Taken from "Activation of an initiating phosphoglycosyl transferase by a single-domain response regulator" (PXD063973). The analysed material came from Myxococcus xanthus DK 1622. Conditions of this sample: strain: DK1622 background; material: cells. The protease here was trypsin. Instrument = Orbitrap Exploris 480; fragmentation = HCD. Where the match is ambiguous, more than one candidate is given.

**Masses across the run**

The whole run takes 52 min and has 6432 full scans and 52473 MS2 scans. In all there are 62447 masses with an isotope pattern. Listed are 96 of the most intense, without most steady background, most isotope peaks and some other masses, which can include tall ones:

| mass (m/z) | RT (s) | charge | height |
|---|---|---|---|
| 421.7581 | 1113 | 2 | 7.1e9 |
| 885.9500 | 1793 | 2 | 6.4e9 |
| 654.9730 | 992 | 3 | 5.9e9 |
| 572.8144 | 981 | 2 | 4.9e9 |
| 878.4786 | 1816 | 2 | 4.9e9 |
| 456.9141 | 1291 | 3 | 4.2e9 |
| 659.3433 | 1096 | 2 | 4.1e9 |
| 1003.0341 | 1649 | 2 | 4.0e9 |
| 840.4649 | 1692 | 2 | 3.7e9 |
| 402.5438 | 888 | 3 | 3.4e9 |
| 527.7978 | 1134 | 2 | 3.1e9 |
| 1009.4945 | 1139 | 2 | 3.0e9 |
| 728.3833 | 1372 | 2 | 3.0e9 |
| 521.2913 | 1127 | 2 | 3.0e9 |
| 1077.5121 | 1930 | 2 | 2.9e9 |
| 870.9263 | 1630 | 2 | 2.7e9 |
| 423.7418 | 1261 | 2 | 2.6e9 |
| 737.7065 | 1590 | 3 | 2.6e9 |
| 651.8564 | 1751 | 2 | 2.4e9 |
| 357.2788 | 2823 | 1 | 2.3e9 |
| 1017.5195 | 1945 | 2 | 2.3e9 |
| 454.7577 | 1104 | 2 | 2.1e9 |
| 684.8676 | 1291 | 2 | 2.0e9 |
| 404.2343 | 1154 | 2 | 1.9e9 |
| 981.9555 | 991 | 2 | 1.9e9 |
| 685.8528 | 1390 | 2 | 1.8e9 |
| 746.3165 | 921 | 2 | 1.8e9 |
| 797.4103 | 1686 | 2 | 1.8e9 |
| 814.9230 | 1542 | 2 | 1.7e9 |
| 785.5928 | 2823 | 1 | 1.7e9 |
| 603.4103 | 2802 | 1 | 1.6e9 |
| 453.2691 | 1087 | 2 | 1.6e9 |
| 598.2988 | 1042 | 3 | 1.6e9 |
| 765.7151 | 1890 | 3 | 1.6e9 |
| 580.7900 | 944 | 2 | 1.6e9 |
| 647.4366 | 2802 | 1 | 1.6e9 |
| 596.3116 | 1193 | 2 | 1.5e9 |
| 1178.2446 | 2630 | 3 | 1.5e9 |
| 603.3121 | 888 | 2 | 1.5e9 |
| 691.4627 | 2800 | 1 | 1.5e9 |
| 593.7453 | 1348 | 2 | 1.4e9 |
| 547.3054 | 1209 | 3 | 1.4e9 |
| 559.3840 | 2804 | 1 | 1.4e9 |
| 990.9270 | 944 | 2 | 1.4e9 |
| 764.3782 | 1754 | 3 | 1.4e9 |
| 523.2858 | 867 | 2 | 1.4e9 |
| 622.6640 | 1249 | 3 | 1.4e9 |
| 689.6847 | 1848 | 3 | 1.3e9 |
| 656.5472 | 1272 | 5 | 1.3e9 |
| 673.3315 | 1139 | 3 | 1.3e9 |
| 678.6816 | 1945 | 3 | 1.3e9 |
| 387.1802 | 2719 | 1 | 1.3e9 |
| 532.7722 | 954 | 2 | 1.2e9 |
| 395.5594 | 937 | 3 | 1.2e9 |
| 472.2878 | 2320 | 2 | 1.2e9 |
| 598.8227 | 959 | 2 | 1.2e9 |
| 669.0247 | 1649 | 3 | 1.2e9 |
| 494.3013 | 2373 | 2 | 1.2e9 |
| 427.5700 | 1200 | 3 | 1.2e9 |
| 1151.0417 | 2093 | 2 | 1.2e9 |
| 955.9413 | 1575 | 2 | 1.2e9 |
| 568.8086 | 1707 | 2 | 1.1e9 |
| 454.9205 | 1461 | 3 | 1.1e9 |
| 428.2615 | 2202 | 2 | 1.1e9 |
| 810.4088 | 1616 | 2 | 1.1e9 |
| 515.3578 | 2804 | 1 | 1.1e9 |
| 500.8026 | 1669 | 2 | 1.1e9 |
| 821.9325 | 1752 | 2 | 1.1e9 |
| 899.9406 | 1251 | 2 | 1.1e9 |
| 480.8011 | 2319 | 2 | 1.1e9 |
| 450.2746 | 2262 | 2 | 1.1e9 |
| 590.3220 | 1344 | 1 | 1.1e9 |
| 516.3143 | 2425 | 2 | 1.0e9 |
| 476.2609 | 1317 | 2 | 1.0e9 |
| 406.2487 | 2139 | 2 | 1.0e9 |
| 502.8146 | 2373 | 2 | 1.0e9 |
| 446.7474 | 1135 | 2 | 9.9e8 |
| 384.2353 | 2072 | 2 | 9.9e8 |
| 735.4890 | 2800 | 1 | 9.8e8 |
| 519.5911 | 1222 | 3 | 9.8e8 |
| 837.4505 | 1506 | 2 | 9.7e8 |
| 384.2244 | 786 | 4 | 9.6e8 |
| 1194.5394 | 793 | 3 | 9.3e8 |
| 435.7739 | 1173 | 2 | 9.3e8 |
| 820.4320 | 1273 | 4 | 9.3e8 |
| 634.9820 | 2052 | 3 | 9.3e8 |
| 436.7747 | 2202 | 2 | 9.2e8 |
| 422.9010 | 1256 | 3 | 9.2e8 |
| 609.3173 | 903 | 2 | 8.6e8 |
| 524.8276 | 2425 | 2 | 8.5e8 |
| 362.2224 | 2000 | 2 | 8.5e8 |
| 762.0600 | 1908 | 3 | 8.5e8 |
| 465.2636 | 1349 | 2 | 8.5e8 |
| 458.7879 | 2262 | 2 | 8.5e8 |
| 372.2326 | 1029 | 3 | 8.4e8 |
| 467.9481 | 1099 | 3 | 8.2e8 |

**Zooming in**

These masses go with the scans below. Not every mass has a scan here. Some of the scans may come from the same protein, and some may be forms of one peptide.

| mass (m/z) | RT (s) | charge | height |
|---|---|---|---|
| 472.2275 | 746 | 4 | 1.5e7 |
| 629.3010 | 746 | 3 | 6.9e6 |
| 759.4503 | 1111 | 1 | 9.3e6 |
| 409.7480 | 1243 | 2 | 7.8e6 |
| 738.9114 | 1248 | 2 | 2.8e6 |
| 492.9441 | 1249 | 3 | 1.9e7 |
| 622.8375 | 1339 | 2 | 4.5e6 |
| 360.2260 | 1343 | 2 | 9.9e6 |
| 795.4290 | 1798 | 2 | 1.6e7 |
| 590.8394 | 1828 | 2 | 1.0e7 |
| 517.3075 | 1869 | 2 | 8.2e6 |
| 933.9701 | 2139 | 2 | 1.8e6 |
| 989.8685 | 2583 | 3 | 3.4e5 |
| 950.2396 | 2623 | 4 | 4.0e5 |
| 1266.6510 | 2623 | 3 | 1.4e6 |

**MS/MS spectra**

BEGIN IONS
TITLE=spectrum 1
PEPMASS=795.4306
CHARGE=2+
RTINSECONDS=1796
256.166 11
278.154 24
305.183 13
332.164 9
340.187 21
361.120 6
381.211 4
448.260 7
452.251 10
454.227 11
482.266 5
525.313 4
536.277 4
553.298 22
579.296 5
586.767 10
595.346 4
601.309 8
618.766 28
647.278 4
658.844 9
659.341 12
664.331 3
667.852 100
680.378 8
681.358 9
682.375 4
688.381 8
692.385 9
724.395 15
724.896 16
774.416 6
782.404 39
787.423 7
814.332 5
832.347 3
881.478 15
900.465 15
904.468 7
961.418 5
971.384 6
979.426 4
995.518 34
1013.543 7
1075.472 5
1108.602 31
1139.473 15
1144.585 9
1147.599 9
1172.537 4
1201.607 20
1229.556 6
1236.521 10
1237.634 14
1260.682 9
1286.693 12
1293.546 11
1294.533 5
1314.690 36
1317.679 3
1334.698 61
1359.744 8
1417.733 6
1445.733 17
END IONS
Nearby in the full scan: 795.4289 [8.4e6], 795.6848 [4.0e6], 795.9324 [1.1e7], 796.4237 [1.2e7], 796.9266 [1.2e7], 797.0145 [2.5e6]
Peptide: AALPELNVTQTFTGK, 0.99
Labelled peaks: 305.183: y3 | 452.251: y4 | 553.298: y5 | 681.358: y6 | 782.404: y7 | 881.478: y8 | 995.518: y9 | 1108.602: y10 | 1237.634: y11 | 1334.698: y12 | 667.852: y12^2+ | 724.395: y13^2+ | 256.166: b3 | 482.266: b5 | 595.346: b6 | 536.277: y5-NH3 | 664.331: y6-NH3 | 1317.679: y12-NH3 | 658.844: y12-H2O^2+ | 659.341: y12-NH3^2+ | 340.187: internal LPE | 454.227: internal PELN | 724.896: y13^2+ isotope
Another precursor seems to contribute: AC(cam)EAEGLTFIGPPASAM(ox)DSMGEK (3+, m/z 795.69): 361.120: b3 | 832.347: b8 | 971.384: y9 | 979.426: b9 | 1139.473: y11 | 1236.521: y12 | 1293.546: y13

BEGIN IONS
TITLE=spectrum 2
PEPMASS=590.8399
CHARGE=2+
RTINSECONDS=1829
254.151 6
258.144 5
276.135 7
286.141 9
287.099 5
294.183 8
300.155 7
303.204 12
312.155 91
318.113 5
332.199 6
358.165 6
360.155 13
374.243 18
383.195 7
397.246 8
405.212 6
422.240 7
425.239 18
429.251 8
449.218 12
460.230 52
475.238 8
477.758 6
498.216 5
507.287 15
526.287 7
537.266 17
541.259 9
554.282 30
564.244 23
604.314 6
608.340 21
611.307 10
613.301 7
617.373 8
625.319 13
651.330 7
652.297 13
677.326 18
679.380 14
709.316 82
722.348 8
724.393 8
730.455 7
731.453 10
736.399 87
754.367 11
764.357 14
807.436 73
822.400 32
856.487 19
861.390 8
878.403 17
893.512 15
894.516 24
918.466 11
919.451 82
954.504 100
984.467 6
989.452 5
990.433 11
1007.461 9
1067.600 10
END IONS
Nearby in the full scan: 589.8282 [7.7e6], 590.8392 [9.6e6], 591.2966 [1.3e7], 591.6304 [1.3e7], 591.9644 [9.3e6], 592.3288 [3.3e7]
Peptide: LLFAGATGFVGK, 0.99
Labelled peaks: 303.204: y3 | 507.287: y5 | 608.340: y6 | 679.380: y7 | 736.399: y8 | 807.436: y9 | 954.504: y10 | 477.758: y10^2+ | 1067.600: y11 | 374.243: b3 | 276.135: internal FAG | 332.199: internal LFA | 405.212: internal TGFV
Another precursor seems to contribute: EAVPVDLEPLGNDQFK (3+, m/z 590.97): 294.183: y2 | 300.155: b3 | 422.240: y3 | 537.266: y4 | 611.307: b6 | 918.466: y8

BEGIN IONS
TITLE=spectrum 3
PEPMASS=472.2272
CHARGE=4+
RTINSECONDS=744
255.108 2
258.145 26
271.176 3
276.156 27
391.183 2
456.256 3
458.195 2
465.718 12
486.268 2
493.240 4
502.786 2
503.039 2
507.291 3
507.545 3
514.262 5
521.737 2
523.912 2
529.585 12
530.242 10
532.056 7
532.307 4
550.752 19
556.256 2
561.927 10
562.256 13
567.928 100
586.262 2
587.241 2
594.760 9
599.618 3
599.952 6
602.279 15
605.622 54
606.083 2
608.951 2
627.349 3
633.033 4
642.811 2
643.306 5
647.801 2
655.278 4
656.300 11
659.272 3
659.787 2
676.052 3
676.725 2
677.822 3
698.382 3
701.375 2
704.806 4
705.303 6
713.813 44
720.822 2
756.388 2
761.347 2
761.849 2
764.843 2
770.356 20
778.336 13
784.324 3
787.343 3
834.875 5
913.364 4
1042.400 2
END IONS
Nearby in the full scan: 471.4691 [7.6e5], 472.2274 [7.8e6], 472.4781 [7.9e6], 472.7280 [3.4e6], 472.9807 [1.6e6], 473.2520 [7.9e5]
Peptide: ALDRLEEEGRDPNDEK, 0.99
Labelled peaks: 276.156: y2 | 391.183: y3 | 602.279: y5 | 465.718: y8^2+ | 530.242: y9^2+ | 594.760: y10^2+ | 529.585: y13^3+ | 567.928: y14^3+ | 605.622: y15^3+ | 456.256: b4 | 698.382: b6 | 642.811: b11^2+ | 258.145: y2-H2O | 514.262: internal DRLE

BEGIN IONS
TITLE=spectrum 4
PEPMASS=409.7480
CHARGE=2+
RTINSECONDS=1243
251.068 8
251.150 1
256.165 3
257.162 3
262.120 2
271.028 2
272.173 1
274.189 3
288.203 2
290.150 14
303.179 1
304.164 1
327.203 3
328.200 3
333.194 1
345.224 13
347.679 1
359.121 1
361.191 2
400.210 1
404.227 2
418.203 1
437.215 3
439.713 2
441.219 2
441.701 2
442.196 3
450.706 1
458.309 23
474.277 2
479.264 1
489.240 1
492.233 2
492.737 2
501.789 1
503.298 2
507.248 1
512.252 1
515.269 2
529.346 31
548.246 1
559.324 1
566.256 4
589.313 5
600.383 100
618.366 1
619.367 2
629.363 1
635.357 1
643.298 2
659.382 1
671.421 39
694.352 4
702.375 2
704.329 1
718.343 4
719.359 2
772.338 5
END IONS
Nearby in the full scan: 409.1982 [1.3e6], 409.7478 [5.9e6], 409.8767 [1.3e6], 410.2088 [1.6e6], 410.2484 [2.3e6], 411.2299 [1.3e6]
Peptide: FAAALAVR, 0.99
Labelled peaks: 274.189: y2 | 345.224: y3 | 458.309: y4 | 529.346: y5 | 600.383: y6 | 671.421: y7 | 290.150: b3 | 361.191: b4 | 257.162: y2-NH3 | 328.200: y3-NH3 | 333.194: a4 | 256.165: internal AAL | 327.203: internal AAAL

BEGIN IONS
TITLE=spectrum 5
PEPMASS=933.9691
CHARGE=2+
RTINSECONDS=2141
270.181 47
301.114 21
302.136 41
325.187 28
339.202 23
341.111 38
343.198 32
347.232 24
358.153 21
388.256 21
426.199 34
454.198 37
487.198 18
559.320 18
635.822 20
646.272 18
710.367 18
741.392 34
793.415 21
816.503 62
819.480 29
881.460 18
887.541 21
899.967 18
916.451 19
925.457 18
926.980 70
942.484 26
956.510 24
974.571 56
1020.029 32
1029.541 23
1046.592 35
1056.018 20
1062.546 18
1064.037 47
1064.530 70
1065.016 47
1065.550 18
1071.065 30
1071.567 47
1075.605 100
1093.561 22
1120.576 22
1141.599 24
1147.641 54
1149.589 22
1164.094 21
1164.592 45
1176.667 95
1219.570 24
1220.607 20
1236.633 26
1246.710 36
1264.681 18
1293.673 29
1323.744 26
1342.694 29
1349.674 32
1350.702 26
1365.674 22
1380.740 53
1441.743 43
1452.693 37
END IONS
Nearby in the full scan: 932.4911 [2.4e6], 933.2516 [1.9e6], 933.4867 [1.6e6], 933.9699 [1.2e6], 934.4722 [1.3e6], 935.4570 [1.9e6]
Peptide: GWNEGFTTSAPLAFAGIK, 0.99
Labelled peaks: 388.256: y4 | 816.503: y8 | 887.541: y9 | 974.571: y10 | 1075.605: y11 | 1176.667: y12 | 1323.744: y13 | 1380.740: y14 | 358.153: b3 | 487.198: b4 | 925.457: parent-NH3^2+ | 301.114: internal NEG

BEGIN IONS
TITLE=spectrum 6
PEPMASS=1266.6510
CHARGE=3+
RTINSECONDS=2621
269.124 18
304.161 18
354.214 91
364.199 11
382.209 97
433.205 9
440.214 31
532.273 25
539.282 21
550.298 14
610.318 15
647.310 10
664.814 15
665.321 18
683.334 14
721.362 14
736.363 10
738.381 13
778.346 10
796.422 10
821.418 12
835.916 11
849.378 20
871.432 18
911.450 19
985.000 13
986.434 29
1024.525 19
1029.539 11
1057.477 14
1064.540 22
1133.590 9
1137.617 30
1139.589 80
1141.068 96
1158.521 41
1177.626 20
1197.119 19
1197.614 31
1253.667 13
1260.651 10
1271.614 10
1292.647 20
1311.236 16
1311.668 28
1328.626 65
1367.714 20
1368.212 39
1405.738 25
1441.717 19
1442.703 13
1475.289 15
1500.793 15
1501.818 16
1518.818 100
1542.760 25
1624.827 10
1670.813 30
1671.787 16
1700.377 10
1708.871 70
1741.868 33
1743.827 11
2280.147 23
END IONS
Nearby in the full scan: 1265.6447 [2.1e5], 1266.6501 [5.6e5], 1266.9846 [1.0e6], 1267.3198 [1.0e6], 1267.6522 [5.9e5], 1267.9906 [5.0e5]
Peptide: GPGGIPAGENTILDIIPVDQVAGATIGITAHAMDVEER, 0.99
Labelled peaks: 304.161: y2 | 433.205: y3 | 532.273: y4 | 647.310: y5 | 778.346: y6 | 849.378: y7 | 986.434: y8 | 1057.477: y9 | 1158.521: y10 | 1271.614: y11 | 1328.626: y12 | 664.814: y12^2+ | 1441.717: y13 | 721.362: y13^2+ | 1542.760: y14 | 1670.813: y16 | 835.916: y16^2+ | 1741.868: y17 | 871.432: y17^2+ | 985.000: y19^2+ | 2280.147: y22 | 1197.119: y23^2+ | 1253.667: y24^2+ | 1367.714: y26^2+ | 1624.827: y31^2+ | 1708.871: y33^2+ | 269.124: b4 | 382.209: b5 | 550.298: b7 | 736.363: b9 | 1064.540: b12 | 1177.626: b13 | 1292.647: b14 | 1405.738: b15 | 1518.818: b16 | 1475.289: b31^2+ | 1700.377: y33-NH3^2+ | 364.199: b5-H2O | 1500.793: b16-H2O | 354.214: a5 | 1260.651: parent-H2O^3+ | 440.214: internal PVDQ | 539.282: internal PVDQV | 610.318: internal PVDQVA | 665.321: y12^2+ isotope | 1197.614: y23^2+ isotope | 1368.212: y26^2+ isotope

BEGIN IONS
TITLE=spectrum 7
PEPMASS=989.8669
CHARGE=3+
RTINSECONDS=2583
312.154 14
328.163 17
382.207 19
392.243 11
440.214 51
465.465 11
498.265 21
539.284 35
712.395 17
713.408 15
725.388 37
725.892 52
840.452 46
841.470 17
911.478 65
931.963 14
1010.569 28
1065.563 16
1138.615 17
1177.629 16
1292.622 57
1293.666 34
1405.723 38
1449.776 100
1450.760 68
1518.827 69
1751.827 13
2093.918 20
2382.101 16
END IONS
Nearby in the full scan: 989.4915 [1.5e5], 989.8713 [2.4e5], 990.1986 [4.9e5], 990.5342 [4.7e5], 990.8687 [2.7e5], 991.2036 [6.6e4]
Compared with scan 6, this peptide measures about 830.35 Da lighter. Recurring here: scan 6's b5, b13, b14, b15 and b16. Shifted by that mass: scan 6's y10 to 328.163 (y3 here), y12 to 498.265 (y5 here), y14 to 712.395 (y7 here), y16 to 840.452 (y9 here), y22 to 1449.776 (y15 here).
Peptide: GPGGIPAGENTILDIIPVDQVAGATIGITAH, 0.90
Labelled peaks: 328.163: y3 | 498.265: y5 | 712.395: y7 | 840.452: y9 | 911.478: y10 | 1010.569: y11 | 1138.615: y12 | 1449.776: y15 | 725.388: y15^2+ | 382.207: b5 | 1177.629: b13 | 1292.622: b14 | 1405.723: b15 | 1518.827: b16 | 312.154: internal PVD | 440.214: internal PVDQ | 539.284: internal PVDQV | 725.892: y15^2+ isotope

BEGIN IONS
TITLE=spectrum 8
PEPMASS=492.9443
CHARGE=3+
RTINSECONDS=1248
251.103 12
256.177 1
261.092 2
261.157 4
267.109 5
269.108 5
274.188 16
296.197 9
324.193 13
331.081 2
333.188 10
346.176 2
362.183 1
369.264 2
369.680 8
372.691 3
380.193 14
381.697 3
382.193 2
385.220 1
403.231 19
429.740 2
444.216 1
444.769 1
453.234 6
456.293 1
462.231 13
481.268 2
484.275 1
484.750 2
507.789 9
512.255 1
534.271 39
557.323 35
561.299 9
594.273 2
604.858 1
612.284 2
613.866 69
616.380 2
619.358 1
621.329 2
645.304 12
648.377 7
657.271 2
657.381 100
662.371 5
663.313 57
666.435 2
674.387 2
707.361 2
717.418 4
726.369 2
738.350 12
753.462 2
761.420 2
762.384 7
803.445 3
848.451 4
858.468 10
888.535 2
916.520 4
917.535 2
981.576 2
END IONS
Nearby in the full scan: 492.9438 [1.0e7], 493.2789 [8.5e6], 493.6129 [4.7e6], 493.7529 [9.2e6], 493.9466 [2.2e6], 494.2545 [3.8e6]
Peptide: YSIVRPSIVESAR, 0.99
Labelled peaks: 333.188: y3 | 462.231: y4 | 561.299: y5 | 674.387: y6 | 761.420: y7 | 858.468: y8 | 429.740: y8^2+ | 507.789: y9^2+ | 557.323: y10^2+ | 613.866: y11^2+ | 657.381: y12^2+ | 251.103: b2 | 619.358: b5 | 803.445: b7 | 916.520: b8 | 444.216: y4-H2O | 604.858: y11-H2O^2+ | 648.377: y12-H2O^2+ | 346.176: b3-H2O | 888.535: a8 | 256.177: internal VR | 369.264: internal IVR | 456.293: internal SIVR

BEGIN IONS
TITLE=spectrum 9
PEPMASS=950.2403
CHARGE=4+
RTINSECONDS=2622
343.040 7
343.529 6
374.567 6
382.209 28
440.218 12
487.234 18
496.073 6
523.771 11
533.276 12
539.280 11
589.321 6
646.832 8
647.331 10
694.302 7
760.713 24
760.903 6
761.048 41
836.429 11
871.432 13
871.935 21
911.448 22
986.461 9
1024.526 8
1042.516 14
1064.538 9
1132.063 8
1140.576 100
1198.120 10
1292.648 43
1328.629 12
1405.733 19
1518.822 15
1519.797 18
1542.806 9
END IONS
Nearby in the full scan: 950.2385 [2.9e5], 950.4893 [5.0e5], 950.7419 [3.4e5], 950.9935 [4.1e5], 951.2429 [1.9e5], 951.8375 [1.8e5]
Same neutral mass as scan 6, at another charge and at about the same time. Shared peaks include scan 6's b5, b12, b14, b15, b16, y12 and y17^2+.
Peptide: GPGGIPAGENTILDIIPVDQVAGATIGITAHAMDVEER, 0.60 or none of these, 0.40
Labelled peaks: 1328.629: y12 | 871.432: y17^2+ | 1042.516: y20^2+ | 1140.576: y22^2+ | 760.713: y22^3+ | 382.209: b5 | 1064.538: b12 | 1292.648: b14 | 1405.733: b15 | 1518.822: b16 | 1132.063: y22-NH3^2+ | 440.218: internal PVDQ | 539.280: internal PVDQV | 761.048: y22^3+ isotope | 871.935: y17^2+ isotope

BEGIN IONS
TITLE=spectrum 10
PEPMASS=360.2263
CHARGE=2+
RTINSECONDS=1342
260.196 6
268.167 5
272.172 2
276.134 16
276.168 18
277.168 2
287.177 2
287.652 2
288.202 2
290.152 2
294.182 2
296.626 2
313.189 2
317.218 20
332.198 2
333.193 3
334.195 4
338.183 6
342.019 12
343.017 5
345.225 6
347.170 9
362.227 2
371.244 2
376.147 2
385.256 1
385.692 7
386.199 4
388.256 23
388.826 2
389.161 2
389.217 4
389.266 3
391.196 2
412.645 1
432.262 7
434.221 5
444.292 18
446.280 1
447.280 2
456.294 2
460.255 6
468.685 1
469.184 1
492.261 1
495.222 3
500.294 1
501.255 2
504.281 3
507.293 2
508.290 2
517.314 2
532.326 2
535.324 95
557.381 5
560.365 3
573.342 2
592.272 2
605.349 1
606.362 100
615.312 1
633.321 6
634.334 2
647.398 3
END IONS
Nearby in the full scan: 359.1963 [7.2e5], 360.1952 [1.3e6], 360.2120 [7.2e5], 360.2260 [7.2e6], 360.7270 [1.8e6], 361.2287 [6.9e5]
Peptide: LAFAGIK, 0.98
Labelled peaks: 260.196: y2 | 317.218: y3 | 388.256: y4 | 535.324: y5 | 268.167: y5^2+ | 606.362: y6 | 332.198: b3 | 460.255: b5 | 573.342: b6 | 432.262: a5 | 276.134: internal FAG | 290.152: internal AFA | 347.170: internal AFAG | 389.217: internal FAGI

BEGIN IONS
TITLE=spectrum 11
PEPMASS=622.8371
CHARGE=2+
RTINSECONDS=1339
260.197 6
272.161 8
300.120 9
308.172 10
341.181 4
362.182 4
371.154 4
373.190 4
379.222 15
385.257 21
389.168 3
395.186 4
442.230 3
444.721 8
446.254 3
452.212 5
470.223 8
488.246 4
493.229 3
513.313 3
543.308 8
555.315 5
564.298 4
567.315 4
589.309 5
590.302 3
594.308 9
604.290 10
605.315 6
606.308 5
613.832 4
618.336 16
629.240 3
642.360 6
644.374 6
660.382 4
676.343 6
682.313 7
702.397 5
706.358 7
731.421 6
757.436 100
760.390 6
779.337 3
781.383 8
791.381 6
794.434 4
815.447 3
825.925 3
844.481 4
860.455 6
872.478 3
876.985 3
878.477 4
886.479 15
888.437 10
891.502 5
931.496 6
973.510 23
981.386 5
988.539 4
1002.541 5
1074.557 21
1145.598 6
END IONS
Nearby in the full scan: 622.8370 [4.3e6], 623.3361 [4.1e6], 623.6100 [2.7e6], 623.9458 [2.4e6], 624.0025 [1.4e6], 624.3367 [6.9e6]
Peptide: VATSEPFQPLR, 0.99
Labelled peaks: 385.257: y3 | 513.313: y4 | 660.382: y5 | 757.436: y6 | 379.222: y6^2+ | 886.479: y7 | 973.510: y8 | 1074.557: y9 | 1145.598: y10 | 272.161: b3 | 564.298: y10-H2O^2+ | 341.181: b4-H2O | 470.223: b5-H2O | 613.832: parent-H2O^2+ | 373.190: internal PFQ | 389.168: internal ATSE

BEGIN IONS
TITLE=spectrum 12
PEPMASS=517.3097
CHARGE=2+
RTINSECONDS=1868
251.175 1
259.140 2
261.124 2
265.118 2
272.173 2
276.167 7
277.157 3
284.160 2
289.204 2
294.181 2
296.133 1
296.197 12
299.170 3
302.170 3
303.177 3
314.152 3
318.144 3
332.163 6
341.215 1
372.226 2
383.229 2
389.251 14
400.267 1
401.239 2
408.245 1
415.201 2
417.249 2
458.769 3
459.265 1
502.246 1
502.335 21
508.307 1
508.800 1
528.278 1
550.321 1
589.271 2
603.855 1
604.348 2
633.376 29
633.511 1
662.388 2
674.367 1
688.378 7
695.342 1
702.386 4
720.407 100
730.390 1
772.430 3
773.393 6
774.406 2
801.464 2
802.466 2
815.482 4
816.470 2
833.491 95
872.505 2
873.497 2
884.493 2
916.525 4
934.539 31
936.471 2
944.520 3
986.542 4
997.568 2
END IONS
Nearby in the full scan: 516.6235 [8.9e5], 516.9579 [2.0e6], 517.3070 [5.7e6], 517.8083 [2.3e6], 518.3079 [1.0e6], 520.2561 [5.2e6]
Peptide: VTLSMLLTR, 0.99
Labelled peaks: 276.167: y2 | 389.251: y3 | 502.335: y4 | 633.376: y5 | 720.407: y6 | 833.491: y7 | 417.249: y7^2+ | 934.539: y8 | 401.239: b4 | 259.140: y2-NH3 | 372.226: y3-NH3 | 815.482: y7-H2O | 816.470: y7-NH3 | 408.245: y7-H2O^2+ | 916.525: y8-H2O | 458.769: y8-H2O^2+ | 296.197: b3-H2O | 383.229: b4-H2O | 508.307: parent-H2O^2+ | 508.800: parent-NH3^2+ | 284.160: internal TLS-H2O | 302.170: internal TLS | 314.152: internal LSM-H2O | 332.163: internal LSM | 459.265: internal MLLT

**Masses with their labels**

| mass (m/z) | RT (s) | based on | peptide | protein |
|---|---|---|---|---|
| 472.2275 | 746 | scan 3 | ALDRLEEEGRDPNDEK | Long-chain-fatty-acid CoA ligase (Q1DC43) |
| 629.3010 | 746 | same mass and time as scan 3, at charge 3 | ALDRLEEEGRDPNDEK | Long-chain-fatty-acid CoA ligase (Q1DC43) |
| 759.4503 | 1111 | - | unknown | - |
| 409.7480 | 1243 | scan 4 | FAAALAVR | Long-chain-fatty-acid CoA ligase (Q1DC43) |
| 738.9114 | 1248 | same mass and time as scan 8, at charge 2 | YSIVRPSIVESAR | Long-chain-fatty-acid CoA ligase (Q1DC43) |
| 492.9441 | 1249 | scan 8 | YSIVRPSIVESAR | Long-chain-fatty-acid CoA ligase (Q1DC43) |
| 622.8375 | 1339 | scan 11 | VATSEPFQPLR | Long-chain-fatty-acid CoA ligase (Q1DC43) |
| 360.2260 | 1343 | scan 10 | LAFAGIK | Long-chain-fatty-acid CoA ligase (Q1DC43) |
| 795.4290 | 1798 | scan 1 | AALPELNVTQTFTGK | Long-chain-fatty-acid CoA ligase (Q1DC43) |
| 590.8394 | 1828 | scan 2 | LLFAGATGFVGK | Long-chain-fatty-acid CoA ligase (Q1DC43) |
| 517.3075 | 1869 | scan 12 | VTLSMLLTR | Long-chain-fatty-acid CoA ligase (Q1DC43) |
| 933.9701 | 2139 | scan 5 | GWNEGFTTSAPLAFAGIK | Long-chain-fatty-acid CoA ligase (Q1DC43) |
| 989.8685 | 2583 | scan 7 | GPGGIPAGENTILDIIPVDQVAGATIGITAH | Long-chain-fatty-acid CoA ligase (Q1DC43) |
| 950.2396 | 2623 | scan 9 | GPGGIPAGENTILDIIPVDQVAGATIGITAHAMDVEER (uncertain) | Long-chain-fatty-acid CoA ligase (Q1DC43), if the peptide is right |
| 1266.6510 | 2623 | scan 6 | GPGGIPAGENTILDIIPVDQVAGATIGITAHAMDVEER | Long-chain-fatty-acid CoA ligase (Q1DC43) |

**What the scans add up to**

- Scans 1, 2, 3, 4, 5, 6, 7, 8, 10, 11 and 12: 11 peptides of Long-chain-fatty-acid CoA ligase (MXAN_1528, Q1DC43). These scans cover residues 2-16, 18-38, 66-76, 147-154, 229-244, 298-310 and 316-371 of its 1470 residues. Scan 9 may belong here too.